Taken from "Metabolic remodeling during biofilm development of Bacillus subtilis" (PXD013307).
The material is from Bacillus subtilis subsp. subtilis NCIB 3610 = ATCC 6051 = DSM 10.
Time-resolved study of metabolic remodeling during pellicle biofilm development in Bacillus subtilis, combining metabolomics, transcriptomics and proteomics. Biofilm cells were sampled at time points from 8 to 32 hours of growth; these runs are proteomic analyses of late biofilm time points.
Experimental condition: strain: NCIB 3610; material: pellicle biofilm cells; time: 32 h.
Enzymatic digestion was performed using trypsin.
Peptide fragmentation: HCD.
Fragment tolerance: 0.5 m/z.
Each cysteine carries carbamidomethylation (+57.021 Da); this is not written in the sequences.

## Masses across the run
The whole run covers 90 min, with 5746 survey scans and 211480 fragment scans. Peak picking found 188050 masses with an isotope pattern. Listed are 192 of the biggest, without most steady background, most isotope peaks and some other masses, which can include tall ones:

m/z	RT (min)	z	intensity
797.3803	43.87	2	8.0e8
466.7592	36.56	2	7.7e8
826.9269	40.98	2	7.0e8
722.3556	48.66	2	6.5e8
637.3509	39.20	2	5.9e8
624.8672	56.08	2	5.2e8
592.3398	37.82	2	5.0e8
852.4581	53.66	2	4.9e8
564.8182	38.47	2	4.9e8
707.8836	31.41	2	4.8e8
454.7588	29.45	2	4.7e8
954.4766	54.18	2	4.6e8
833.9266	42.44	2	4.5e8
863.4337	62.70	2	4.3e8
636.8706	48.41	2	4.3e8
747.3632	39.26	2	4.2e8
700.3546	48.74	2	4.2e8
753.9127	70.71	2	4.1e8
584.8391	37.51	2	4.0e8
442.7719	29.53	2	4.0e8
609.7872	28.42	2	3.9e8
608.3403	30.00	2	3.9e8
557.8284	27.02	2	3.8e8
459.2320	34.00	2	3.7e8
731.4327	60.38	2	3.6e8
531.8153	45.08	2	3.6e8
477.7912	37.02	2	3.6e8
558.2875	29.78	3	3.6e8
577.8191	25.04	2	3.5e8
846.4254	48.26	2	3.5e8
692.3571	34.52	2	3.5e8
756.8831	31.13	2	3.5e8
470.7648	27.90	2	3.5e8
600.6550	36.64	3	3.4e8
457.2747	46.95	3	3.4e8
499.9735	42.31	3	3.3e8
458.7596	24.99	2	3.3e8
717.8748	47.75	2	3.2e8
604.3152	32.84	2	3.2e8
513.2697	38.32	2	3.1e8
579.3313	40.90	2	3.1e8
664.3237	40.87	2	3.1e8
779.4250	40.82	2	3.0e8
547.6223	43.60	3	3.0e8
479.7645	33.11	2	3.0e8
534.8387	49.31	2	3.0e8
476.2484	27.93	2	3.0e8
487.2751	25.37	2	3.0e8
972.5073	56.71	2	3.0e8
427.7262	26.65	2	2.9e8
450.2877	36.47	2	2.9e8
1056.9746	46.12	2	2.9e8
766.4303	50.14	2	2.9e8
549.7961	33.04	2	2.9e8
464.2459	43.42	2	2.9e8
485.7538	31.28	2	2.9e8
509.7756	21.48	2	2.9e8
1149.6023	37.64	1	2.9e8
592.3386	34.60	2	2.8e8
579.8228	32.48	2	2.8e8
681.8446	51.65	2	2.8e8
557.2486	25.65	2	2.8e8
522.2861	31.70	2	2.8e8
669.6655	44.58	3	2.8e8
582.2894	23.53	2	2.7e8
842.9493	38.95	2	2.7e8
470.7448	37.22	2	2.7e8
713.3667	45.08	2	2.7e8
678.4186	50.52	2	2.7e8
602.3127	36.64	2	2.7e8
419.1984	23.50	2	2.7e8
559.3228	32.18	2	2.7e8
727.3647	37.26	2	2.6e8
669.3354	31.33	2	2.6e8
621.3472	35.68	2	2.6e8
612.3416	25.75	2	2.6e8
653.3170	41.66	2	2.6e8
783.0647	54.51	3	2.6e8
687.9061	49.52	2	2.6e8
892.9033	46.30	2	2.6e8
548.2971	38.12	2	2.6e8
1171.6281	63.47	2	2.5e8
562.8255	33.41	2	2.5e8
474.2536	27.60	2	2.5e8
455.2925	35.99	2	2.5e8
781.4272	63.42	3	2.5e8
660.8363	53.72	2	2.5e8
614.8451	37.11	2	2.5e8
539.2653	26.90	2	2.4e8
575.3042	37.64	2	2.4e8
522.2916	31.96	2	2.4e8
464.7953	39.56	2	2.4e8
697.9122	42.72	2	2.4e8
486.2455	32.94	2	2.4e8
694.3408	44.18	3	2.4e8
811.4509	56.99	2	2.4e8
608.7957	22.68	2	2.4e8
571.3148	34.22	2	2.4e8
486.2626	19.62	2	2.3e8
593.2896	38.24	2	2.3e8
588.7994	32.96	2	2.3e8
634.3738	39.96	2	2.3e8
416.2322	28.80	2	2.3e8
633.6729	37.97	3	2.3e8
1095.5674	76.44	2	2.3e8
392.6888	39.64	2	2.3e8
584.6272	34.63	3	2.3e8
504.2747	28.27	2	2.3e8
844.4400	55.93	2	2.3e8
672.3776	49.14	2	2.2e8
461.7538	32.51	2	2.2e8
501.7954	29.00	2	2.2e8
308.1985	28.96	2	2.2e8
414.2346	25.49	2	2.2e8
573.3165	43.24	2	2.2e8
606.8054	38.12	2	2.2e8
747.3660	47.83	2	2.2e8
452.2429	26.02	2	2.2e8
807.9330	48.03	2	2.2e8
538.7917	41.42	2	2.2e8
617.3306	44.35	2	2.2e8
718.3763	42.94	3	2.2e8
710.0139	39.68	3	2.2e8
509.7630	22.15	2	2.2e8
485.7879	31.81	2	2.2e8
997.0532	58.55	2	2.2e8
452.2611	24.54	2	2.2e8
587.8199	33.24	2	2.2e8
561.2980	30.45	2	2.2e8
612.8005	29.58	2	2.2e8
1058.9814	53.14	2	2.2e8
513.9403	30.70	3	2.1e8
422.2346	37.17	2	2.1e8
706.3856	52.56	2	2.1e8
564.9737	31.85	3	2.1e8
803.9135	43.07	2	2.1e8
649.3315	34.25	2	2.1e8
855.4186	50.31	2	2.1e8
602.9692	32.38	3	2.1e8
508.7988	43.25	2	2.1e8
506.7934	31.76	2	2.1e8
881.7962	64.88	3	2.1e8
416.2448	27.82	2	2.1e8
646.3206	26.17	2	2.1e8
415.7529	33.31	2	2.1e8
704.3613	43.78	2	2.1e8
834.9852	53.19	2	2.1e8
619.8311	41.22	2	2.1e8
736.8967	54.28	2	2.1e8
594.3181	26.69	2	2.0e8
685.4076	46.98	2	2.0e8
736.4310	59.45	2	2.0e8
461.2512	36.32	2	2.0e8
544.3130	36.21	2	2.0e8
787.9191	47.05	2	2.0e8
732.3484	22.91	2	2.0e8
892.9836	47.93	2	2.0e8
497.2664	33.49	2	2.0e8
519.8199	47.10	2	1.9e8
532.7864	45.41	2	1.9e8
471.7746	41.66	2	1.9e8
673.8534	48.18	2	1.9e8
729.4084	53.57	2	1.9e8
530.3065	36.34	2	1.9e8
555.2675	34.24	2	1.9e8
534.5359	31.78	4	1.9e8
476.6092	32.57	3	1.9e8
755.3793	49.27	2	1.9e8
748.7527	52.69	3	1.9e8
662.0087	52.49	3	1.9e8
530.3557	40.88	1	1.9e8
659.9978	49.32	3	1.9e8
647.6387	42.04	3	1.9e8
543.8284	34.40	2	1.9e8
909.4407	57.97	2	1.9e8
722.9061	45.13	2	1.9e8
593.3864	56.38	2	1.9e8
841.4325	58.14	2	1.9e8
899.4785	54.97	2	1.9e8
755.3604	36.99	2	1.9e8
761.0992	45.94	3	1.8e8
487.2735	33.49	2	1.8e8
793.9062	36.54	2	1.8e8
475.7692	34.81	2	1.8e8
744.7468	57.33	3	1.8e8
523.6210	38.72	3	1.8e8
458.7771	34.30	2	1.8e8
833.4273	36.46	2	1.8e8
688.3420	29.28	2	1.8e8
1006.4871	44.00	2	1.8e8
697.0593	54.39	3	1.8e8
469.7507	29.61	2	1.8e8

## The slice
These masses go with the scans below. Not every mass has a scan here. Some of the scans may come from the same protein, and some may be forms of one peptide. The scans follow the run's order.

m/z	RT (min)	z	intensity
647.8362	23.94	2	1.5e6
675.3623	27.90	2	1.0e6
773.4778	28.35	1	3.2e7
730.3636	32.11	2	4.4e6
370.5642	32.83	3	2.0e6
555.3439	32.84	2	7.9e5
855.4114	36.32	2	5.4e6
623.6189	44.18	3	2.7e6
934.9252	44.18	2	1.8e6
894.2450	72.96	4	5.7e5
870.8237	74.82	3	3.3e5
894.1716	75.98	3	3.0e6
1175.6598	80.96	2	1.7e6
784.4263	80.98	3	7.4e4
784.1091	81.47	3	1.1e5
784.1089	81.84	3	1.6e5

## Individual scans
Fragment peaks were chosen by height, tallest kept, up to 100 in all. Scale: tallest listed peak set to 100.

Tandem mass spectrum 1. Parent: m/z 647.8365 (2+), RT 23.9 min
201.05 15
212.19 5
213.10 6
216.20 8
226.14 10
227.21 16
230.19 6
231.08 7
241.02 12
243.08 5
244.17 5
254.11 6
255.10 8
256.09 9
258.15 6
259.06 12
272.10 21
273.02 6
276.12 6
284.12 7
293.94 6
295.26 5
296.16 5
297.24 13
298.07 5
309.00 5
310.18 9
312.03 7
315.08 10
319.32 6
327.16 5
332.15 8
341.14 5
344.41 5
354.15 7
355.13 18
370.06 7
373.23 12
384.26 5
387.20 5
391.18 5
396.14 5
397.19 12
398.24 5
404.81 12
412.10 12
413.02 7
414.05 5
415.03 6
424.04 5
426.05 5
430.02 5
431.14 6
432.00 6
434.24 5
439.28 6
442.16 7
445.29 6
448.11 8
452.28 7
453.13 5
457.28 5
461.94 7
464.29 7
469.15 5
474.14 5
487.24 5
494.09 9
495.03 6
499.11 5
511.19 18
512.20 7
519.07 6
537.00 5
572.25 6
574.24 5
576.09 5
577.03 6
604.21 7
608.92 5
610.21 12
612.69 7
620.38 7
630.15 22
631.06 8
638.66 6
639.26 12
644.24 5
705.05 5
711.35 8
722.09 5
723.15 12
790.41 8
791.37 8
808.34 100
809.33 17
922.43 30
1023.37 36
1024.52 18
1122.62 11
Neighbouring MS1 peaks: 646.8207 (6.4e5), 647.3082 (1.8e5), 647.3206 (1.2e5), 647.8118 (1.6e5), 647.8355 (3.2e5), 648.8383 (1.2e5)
Ranking: {"TAVTNPTVNSYK": 0.99}
Source protein: Glutamine synthetase (glnA, P12425)
Labelled peaks:
- a3, 244.17
- b3-H2O, 254.11
- b3-NH3, 255.10
- b3, 272.10
- y2, 310.18
- b4-H2O, 355.13
- b4, 373.23
- y3, 397.19
- y7++, 404.81
- b5-H2O, 469.15
- b5, 487.24
- y4-NH3, 494.09
- y4, 511.19
- y5, 610.21
- y6, 711.35
- y7-H2O, 790.41
- y7-NH3, 791.37
- y7, 808.34
- y7 iso1, 809.33
- y8, 922.43
- y9, 1023.37
- y9 iso1, 1024.52
- y10, 1122.62

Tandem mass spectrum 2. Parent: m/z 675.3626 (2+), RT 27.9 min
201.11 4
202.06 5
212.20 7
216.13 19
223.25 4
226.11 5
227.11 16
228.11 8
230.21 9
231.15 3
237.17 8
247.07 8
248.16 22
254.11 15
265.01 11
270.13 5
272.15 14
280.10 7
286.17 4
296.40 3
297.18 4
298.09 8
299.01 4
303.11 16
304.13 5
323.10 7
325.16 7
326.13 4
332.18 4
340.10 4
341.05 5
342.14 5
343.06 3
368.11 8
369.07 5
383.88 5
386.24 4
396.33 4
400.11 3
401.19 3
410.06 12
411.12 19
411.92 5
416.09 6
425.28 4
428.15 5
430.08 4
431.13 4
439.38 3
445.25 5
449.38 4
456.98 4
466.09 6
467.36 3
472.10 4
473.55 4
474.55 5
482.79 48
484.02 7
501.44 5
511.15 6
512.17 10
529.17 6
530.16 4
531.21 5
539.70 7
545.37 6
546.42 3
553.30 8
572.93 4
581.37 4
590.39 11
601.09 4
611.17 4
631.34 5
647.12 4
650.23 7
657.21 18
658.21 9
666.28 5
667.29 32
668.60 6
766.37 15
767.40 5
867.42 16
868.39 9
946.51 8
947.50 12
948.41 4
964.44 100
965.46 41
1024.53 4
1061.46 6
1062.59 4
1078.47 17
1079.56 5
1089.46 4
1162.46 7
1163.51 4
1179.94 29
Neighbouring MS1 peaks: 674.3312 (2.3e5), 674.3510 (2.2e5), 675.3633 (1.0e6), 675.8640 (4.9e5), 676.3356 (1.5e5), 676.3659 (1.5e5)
Ranking: {"AVTNPTVNSYKR": 0.99}
Source protein: Glutamine synthetase (glnA, P12425)
Labelled peaks:
- b3-H2O, 254.11
- b3, 272.15
- y2-NH3, 286.17
- y2, 303.11
- b4-H2O, 368.11
- b4, 386.24
- y8++, 482.79
- y4, 553.30
- y10++, 590.39
- y5-NH3, 650.23
- y5, 667.29
- y6, 766.37
- y6 iso1, 767.40
- y7, 867.42
- y7 iso1, 868.39
- y8-H2O, 946.51
- y8-NH3, 947.50
- y8-NH3 iso1, 948.41
- y8, 964.44
- y8 iso1, 965.46
- y9-NH3, 1061.46
- y9-NH3 iso1, 1062.59
- y9, 1078.47
- y9 iso1, 1079.56

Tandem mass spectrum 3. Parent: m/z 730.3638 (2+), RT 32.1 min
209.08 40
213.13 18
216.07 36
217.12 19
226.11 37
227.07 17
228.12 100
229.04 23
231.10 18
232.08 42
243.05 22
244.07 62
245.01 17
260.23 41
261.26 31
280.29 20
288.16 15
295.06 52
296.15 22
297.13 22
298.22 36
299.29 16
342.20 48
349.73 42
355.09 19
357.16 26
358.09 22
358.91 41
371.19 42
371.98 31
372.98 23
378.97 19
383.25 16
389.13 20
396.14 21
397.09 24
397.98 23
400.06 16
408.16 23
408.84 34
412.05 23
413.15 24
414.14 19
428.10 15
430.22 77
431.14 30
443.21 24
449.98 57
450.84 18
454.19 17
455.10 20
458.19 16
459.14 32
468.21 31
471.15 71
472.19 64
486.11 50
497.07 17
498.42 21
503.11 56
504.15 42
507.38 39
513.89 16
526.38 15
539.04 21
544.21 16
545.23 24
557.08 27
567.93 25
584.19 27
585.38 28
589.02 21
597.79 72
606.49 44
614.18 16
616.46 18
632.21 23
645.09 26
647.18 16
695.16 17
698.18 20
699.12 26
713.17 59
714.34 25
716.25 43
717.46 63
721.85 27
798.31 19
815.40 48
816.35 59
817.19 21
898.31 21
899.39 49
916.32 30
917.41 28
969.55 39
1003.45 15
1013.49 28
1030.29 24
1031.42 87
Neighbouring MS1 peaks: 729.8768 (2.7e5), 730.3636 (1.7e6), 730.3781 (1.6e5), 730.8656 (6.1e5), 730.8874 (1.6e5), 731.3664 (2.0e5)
Ranking: {"HATSFTAVTNPTVN": 0.99}
Source protein: Glutamine synthetase (glnA, P12425)
Labelled peaks:
- b2, 209.08
- y2, 232.08
- b4, 397.09
- y4-NH3, 413.15
- y4, 430.22
- y4 iso1, 431.14
- y5 or b5, 544.21
- b7, 716.25
- y8, 815.40
- y9 or b9, 916.32
- b10-NH3, 1013.49

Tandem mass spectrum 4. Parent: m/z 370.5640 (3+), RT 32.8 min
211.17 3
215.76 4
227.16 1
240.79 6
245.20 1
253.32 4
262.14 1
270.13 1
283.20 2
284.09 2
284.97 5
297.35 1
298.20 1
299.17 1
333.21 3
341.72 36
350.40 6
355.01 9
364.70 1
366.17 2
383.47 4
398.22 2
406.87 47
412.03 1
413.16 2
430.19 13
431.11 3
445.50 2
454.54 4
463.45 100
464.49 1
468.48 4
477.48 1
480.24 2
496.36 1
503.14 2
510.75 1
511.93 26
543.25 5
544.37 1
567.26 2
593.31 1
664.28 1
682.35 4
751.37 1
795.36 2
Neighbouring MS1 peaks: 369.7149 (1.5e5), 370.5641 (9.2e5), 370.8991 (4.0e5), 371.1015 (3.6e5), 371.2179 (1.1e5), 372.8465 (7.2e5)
Ranking: {"SPLIRIPASR": 0.99}
Source protein: Glutamine synthetase (glnA, P12425)
Labelled peaks:
- y4++, 215.76
- b5++, 284.09
- y3, 333.21
- y9+++, 341.72
- y6++, 350.40
- y7++, 406.87
- y4, 430.19
- y4 iso1, 431.11
- y8++, 463.45
- b9++, 468.48
- y9++, 511.93
- y5, 543.25
- y5 iso1, 544.37
- y6-NH3, 682.35

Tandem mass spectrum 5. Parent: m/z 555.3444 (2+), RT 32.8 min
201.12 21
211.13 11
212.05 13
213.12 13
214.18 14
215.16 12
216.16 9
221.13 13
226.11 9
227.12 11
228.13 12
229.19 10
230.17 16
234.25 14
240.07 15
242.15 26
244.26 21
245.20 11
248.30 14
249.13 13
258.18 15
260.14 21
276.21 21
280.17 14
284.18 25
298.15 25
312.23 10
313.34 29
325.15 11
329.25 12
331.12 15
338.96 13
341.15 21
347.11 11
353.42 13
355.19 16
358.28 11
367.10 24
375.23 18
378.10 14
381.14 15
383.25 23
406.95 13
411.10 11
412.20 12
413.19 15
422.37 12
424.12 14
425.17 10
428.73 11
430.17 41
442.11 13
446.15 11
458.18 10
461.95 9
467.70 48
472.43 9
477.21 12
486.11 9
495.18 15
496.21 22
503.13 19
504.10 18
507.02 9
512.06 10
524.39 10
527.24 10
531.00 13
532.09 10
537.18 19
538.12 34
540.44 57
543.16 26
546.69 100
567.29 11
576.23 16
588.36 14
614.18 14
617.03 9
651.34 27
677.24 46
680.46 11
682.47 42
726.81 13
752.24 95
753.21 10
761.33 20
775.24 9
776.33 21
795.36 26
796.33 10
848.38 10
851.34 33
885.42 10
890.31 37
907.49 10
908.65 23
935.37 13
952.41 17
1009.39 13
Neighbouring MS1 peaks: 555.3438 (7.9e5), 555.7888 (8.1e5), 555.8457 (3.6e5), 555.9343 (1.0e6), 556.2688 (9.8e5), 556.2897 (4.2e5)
Ranking: {"SPLIRIPASR": 0.98}
Source protein: Glutamine synthetase (glnA, P12425)
Labelled peaks:
- b3-H2O, 280.17
- b3, 298.15
- a4, 383.25
- b4, 411.10
- y4, 430.17
- y5, 543.16
- precursor-H2O++, 546.69
- b5, 567.29
- b6, 680.46
- b8, 848.38
- b9, 935.37

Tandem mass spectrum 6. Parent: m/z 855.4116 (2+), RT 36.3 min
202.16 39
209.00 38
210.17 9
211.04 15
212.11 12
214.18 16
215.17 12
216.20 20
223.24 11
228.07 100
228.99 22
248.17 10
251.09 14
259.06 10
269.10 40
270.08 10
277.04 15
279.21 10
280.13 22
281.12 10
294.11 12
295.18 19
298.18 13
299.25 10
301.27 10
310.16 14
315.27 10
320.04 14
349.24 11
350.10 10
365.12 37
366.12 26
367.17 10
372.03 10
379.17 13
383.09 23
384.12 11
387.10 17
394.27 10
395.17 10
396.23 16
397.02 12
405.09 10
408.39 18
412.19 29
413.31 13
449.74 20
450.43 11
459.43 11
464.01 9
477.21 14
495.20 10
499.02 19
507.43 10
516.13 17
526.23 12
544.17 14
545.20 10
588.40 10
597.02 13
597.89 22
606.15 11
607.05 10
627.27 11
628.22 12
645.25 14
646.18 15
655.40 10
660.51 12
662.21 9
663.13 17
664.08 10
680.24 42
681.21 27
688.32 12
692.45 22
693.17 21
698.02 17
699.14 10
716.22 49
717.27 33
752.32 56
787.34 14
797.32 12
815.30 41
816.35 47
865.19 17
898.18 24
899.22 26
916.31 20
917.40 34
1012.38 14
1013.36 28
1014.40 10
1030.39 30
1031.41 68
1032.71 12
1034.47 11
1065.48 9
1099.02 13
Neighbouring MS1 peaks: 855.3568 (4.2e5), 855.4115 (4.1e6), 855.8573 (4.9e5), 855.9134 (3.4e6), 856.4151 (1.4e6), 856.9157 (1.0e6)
Against scan 3, this peptide measures about 250.10 Da heavier. The peaks in common include scan 3's b2 and b7. Moved by the same mass: that scan's y4 to 680.24 (y6 here), y8 to 1065.48 (y10 here).
Ranking: {"HATSFTAVTNPTVNSY": 0.99}
Source protein: Glutamine synthetase (glnA, P12425)
Labelled peaks:
- b2, 209.00
- y2, 269.10
- b3, 310.16
- b4-H2O, 379.17
- y3, 383.09
- a5, 516.13
- b5-H2O, 526.23
- b5, 544.17
- b6-H2O, 627.27
- b6, 645.25
- y6-H2O, 662.21
- y6, 680.24
- b7, 716.22
- b8-H2O, 797.32
- b8, 815.30
- b9, 916.31
- b10-H2O, 1012.38
- b10-NH3, 1013.36
- b10-NH3 iso1, 1014.40
- b10, 1030.39
- y10, 1065.48

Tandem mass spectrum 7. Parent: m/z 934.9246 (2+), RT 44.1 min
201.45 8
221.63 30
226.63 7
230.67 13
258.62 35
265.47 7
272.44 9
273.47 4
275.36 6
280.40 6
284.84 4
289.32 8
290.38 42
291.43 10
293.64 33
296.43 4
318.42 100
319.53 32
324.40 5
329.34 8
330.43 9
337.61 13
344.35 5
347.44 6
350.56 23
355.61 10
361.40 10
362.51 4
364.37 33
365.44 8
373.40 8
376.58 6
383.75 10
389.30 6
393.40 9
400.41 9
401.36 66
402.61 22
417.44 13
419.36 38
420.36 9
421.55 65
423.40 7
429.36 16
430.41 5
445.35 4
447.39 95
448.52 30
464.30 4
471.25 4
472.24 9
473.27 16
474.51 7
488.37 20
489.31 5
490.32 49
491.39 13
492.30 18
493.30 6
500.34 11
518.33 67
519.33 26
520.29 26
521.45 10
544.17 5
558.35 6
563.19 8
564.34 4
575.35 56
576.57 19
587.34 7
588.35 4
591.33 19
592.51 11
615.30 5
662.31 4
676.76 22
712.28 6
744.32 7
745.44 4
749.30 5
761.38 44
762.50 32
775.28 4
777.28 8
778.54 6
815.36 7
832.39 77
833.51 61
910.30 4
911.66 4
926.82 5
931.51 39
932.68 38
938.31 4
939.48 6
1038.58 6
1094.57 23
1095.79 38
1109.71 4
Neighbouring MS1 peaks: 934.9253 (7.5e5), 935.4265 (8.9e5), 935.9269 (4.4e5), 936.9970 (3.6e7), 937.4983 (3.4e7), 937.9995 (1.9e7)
Ranking: {"PGYEAPCYVAWSAQNR": 0.99}
Source protein: Glutamine synthetase (glnA, P12425)
Labelled peaks:
- y2, 289.32
- a3, 290.38
- b3, 318.42
- y3, 417.44
- b4-H2O, 429.36
- b4-H2O iso1, 430.41
- b4, 447.39
- b4 iso1, 448.52
- y4-NH3, 471.25
- y4, 488.37
- y4 iso1, 489.31
- a5, 490.32
- b5-H2O, 500.34
- b5, 518.33
- b5 iso1, 519.33
- y5-NH3, 558.35
- y5, 575.35
- a6, 587.34
- b6, 615.30
- y6-NH3, 744.32
- y6-NH3 iso1, 745.44
- y6, 761.38
- b7, 775.28
- y7-NH3, 815.36
- y7, 832.39
- y8, 931.51
- b8, 938.31
- y9, 1094.57

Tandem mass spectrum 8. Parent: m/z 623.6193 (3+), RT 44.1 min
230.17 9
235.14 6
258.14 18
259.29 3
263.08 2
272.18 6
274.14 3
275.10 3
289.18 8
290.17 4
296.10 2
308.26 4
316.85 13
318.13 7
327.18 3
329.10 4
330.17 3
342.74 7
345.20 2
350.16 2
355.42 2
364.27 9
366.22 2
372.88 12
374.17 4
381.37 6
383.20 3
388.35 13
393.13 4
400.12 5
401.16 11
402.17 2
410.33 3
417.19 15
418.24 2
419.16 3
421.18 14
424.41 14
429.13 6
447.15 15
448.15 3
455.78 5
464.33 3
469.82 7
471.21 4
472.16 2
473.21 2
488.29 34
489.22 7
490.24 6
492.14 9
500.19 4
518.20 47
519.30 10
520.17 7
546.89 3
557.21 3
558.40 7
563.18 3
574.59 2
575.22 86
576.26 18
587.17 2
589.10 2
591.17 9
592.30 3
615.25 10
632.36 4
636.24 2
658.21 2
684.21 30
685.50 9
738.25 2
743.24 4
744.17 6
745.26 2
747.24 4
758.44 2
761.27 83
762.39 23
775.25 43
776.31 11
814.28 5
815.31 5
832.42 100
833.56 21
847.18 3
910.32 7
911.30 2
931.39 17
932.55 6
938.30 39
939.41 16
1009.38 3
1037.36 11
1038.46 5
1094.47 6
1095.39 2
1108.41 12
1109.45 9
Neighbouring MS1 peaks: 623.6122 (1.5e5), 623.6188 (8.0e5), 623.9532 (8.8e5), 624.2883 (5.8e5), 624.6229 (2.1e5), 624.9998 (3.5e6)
Same neutral mass as scan 7, in a different charge state and at about the same time. Shared peaks include scan 7's y2, y3, y4, y5, y6, y7, y8 and y9.
Ranking: {"PGYEAPCYVAWSAQNR": 0.99}
Source protein: Glutamine synthetase (glnA, P12425)
Labelled peaks:
- y2, 289.18
- b3, 318.13
- y3-NH3, 400.12
- y3, 417.19
- y3 iso1, 418.24
- b4-H2O, 429.13
- b4, 447.15
- b4 iso1, 448.15
- y4-NH3, 471.21
- y4, 488.29
- y4 iso1, 489.22
- b5-H2O, 500.19
- b5, 518.20
- y5-H2O, 557.21
- y5, 575.22
- y5 iso1, 576.26
- b6, 615.25
- y6, 761.27
- y6 iso1, 762.39
- b7, 775.25
- y7-NH3, 815.31
- y7, 832.42
- y7 iso1, 833.56
- y8, 931.39
- y8 iso1, 932.55
- b8, 938.30
- b8 iso1, 939.41
- b9, 1037.36
- b9 iso1, 1038.46
- y9, 1094.47
- y9 iso1, 1095.39
- b10, 1108.41
- b10 iso1, 1109.45

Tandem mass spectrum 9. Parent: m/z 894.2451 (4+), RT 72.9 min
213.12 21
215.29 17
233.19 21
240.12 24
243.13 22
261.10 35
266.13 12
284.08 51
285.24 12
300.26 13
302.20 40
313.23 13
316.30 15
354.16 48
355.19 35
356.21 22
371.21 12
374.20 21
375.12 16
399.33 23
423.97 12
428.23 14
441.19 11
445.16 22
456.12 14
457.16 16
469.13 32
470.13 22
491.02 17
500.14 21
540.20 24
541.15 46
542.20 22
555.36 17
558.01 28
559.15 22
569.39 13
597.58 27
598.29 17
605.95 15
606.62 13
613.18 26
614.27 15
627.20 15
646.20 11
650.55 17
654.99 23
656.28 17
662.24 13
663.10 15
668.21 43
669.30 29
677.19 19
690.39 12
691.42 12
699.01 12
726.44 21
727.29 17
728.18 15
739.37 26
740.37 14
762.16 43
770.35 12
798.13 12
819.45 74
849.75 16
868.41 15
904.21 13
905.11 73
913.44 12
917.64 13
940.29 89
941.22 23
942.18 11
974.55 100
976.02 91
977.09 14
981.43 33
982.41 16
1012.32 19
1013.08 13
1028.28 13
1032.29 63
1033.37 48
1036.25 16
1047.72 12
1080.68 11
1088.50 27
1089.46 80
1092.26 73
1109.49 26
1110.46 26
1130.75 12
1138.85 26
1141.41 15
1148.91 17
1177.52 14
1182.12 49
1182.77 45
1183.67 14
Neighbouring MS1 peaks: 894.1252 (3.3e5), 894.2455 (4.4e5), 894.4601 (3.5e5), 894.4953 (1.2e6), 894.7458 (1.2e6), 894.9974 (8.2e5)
Ranking: {"SVDPAANPYLALSVLLAAGLDGIKN(deam)KLEAPAPIDR": 0.95}
Source protein: Glutamine synthetase (glnA, P12425)
Labelled peaks:
- b3-H2O, 284.08
- b3, 302.20
- y4, 500.14
- b6, 541.15
- b6 iso1, 542.20
- y6, 668.21
- y7, 739.37
- y7 iso1, 740.37
- y15++, 819.45
- y8, 868.41
- y18++, 940.29
- y19++, 976.02
- y9, 981.43
- y9 iso1, 982.41
- b10, 1028.28
- y20++, 1032.29
- y21++, 1088.50
- y10, 1109.49
- y23++, 1182.12

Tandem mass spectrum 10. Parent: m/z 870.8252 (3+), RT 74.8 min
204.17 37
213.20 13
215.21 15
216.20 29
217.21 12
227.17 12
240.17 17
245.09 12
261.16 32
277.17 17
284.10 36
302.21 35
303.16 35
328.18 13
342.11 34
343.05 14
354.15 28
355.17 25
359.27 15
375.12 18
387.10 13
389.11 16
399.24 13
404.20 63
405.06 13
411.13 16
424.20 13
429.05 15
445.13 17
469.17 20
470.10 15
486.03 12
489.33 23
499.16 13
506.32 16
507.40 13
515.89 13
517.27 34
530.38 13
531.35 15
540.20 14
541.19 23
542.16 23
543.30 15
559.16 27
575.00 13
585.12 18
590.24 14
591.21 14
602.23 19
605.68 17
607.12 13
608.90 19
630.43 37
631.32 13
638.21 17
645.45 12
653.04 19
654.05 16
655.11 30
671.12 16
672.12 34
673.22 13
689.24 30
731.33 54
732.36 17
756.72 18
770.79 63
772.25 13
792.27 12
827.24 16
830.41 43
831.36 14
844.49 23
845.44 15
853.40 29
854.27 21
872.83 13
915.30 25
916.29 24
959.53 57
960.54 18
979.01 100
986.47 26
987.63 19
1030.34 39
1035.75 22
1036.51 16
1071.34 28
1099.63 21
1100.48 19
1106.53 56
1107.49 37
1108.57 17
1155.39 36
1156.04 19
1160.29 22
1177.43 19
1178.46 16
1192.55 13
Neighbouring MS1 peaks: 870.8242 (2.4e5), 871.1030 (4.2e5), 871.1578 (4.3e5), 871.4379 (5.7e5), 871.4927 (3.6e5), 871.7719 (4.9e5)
Ranking: {"SVDPAANPYLALSVLLAAGLDGIKNK": 0.98}
Source protein: Glutamine synthetase (glnA, P12425)
Labelled peaks:
- y2, 261.16
- b3-H2O, 284.10
- b3, 302.21
- y3, 389.11
- b4, 399.24
- b6, 541.19
- y5, 559.16
- b7, 655.11
- y15++ or b15++, 756.72
- y23+++, 770.79
- y16++, 792.27
- y8, 844.49
- y8 iso1, 845.44
- b9 or y9, 915.30
- y19++, 979.01
- y10, 986.47
- y10 iso1, 987.63
- y20++, 1035.75
- y21++, 1071.34
- y11 or b11, 1099.63
- y22++, 1106.53
- y23++, 1155.39

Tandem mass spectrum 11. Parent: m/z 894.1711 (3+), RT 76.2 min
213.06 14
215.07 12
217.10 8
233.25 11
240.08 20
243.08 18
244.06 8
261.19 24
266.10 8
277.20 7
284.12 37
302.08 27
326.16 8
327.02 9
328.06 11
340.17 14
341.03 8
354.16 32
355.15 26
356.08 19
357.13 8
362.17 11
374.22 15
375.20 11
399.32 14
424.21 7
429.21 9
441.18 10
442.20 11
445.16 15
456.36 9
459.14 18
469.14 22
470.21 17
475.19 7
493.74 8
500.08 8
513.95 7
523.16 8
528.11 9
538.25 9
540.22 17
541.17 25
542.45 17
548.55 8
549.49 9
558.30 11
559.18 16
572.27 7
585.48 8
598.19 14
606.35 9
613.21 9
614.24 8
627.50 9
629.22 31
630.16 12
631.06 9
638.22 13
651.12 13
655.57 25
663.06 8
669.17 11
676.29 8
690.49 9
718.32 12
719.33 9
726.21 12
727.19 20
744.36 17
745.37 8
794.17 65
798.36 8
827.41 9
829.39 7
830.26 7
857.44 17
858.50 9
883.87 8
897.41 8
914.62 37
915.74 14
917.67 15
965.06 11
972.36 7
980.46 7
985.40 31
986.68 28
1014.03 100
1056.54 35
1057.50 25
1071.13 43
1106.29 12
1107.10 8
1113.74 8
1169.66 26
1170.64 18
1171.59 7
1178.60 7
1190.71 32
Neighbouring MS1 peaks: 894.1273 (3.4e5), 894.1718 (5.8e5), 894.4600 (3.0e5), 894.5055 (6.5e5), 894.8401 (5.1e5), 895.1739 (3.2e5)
Relative to scan 10, this peptide measures about 70.04 Da heavier. Shared peaks include scan 10's b3, b6 and y2. Moved by the same mass, divided by the ion's charge: that scan's y3 to 459.14, y5 to 629.22, y8 to 914.62, y10 to 1056.54, y19++ to 1014.03.
Ranking: {"SVDPAANPYLALSVLLAAGLDGIK(but)NK": 0.90}
Source protein: Glutamine synthetase (glnA, P12425)
Labelled peaks:
- y2-H2O, 243.08
- y2, 261.19
- b3-H2O, 284.12
- b3, 302.08
- y3-NH3 or a5, 442.20
- y3, 459.14
- b6-H2O, 523.16
- b6, 541.17
- y4, 572.27
- y11++, 585.48
- y5, 629.22
- y5 iso1, 630.16
- y6, 744.36
- y6 iso1, 745.37
- y23+++, 794.17
- y7, 857.44
- y7 iso1, 858.50
- b9-H2O or y8-NH3, 897.41
- y8, 914.62
- y8 iso1, 915.74
- y18++, 965.06
- y9, 985.40
- y19++, 1014.03
- y10, 1056.54
- y10 iso1, 1057.50
- y21++, 1106.29
- y11, 1169.66
- y11 iso1, 1170.64

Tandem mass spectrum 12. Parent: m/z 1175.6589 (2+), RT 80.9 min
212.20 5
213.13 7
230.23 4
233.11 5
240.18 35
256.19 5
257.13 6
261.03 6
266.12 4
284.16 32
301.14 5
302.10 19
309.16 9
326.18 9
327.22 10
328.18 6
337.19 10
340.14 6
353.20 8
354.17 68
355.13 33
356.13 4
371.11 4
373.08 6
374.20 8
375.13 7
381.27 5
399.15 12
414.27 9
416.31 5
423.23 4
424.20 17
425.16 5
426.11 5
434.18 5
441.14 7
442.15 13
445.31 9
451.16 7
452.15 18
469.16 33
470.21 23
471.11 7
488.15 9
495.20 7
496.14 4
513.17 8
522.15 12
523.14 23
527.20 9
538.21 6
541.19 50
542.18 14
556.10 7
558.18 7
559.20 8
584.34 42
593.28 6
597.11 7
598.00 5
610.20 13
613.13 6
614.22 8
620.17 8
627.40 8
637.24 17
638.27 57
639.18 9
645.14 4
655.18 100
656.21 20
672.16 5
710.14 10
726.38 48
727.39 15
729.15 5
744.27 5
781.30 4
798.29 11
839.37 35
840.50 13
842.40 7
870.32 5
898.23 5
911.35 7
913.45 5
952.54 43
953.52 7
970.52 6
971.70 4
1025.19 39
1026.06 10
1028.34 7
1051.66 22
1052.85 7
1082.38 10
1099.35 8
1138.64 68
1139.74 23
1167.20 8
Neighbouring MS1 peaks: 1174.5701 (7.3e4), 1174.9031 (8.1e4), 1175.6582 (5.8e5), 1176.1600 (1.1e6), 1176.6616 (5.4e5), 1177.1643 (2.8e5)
Ranking: none found

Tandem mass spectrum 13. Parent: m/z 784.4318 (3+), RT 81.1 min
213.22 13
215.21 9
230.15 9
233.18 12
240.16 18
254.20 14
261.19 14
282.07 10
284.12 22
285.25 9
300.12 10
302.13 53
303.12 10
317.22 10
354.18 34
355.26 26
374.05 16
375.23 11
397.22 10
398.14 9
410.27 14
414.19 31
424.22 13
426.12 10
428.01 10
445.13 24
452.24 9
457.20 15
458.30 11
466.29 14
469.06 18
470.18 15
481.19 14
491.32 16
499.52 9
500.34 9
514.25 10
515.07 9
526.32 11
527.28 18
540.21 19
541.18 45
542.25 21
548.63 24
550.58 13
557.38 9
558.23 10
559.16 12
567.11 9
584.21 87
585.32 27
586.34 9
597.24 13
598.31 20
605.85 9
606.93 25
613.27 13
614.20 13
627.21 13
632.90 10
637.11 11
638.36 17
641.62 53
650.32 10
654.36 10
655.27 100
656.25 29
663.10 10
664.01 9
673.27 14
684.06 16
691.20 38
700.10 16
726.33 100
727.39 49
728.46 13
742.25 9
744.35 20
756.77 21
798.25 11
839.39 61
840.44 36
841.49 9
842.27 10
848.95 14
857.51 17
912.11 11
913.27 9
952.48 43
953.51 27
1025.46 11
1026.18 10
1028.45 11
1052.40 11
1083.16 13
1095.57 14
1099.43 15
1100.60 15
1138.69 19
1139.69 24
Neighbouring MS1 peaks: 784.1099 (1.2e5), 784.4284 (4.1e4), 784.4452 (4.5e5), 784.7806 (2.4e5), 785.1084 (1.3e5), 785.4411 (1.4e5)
Ranking: unknown

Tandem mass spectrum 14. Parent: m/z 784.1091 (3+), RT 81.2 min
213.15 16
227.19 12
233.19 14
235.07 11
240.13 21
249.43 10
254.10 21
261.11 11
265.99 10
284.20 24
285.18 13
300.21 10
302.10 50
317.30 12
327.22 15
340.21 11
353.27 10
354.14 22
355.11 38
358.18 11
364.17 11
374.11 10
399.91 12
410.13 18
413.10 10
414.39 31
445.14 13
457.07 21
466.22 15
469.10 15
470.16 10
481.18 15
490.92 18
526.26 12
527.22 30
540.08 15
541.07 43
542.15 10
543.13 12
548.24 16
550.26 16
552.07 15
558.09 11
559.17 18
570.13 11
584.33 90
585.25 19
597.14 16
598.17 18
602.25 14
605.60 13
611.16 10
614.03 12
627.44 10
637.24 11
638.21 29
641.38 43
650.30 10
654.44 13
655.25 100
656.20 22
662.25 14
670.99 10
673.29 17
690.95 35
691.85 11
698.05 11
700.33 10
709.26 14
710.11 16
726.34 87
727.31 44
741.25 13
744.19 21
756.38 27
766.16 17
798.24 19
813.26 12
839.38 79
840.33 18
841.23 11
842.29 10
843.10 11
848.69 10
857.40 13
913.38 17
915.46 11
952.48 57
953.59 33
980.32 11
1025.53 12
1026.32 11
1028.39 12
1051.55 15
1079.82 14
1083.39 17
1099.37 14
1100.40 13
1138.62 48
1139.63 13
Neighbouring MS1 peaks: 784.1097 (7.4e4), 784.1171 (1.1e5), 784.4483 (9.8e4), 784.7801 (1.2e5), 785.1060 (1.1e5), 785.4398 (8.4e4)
Ranking: no reliable match

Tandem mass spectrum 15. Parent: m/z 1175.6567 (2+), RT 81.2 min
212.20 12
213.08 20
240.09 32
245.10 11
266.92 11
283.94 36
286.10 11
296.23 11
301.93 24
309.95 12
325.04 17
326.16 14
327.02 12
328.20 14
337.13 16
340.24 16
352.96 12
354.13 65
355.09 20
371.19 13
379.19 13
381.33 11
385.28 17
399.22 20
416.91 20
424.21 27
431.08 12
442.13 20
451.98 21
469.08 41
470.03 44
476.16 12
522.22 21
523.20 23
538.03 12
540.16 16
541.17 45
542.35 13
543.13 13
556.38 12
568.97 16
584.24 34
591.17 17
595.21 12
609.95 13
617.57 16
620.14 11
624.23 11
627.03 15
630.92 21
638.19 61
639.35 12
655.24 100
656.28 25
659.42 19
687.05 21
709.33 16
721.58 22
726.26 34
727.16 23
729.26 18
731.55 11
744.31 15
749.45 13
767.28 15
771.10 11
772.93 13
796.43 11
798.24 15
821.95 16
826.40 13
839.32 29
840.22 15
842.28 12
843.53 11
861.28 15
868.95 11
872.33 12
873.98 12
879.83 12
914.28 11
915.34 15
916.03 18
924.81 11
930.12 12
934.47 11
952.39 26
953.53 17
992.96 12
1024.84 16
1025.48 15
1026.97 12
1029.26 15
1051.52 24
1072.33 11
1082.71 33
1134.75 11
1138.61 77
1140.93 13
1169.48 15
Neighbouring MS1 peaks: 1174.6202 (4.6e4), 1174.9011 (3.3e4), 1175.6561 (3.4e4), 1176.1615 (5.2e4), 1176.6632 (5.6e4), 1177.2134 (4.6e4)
Ranking: unassigned

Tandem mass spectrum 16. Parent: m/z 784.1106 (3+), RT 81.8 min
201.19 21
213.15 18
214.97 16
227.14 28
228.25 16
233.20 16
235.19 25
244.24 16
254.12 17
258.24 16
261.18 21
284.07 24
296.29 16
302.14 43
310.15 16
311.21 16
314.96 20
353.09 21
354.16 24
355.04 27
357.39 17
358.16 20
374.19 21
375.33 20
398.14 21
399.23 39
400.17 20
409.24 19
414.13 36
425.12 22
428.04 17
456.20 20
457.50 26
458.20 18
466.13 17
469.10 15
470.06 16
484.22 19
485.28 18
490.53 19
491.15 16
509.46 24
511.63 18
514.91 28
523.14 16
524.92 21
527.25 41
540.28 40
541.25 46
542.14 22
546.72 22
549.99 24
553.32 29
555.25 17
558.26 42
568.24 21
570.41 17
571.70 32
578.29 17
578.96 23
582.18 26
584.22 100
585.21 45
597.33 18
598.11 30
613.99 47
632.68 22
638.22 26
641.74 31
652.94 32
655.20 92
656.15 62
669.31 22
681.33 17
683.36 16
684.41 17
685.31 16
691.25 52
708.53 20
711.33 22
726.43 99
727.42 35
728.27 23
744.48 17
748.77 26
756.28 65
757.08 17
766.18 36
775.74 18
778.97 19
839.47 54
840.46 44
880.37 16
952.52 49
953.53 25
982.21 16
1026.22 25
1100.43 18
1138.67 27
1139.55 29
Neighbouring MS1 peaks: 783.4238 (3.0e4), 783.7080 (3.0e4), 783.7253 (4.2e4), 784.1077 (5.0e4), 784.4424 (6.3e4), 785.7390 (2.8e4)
Ranking: no confident match

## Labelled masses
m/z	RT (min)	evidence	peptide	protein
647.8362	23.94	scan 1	TAVTNPTVNSYK	glnA
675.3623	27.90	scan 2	AVTNPTVNSYKR	glnA
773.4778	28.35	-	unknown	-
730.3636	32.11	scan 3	HATSFTAVTNPTVN	glnA
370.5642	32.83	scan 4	SPLIRIPASR	glnA
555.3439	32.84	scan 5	SPLIRIPASR	glnA
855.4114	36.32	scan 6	HATSFTAVTNPTVNSY	glnA
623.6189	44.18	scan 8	PGYEAPCYVAWSAQNR	glnA
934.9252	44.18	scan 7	PGYEAPCYVAWSAQNR	glnA
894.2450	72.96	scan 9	SVDPAANPYLALSVLLAAGLDGIKN(deam)KLEAPAPIDR	glnA
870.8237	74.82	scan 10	SVDPAANPYLALSVLLAAGLDGIKNK	glnA
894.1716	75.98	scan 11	SVDPAANPYLALSVLLAAGLDGIK(but)NK	glnA
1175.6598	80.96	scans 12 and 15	unknown	-
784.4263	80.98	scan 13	unknown	-
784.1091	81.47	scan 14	unknown	-
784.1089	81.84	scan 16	unknown	-

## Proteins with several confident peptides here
- Scans 1, 2, 3, 4, 5, 6, 7, 8, 9, 10 and 11: 8 peptides of Glutamine synthetase (glnA, P12425). These scans cover residues 281-298, 301-326 and 336-370 of its 444 residues.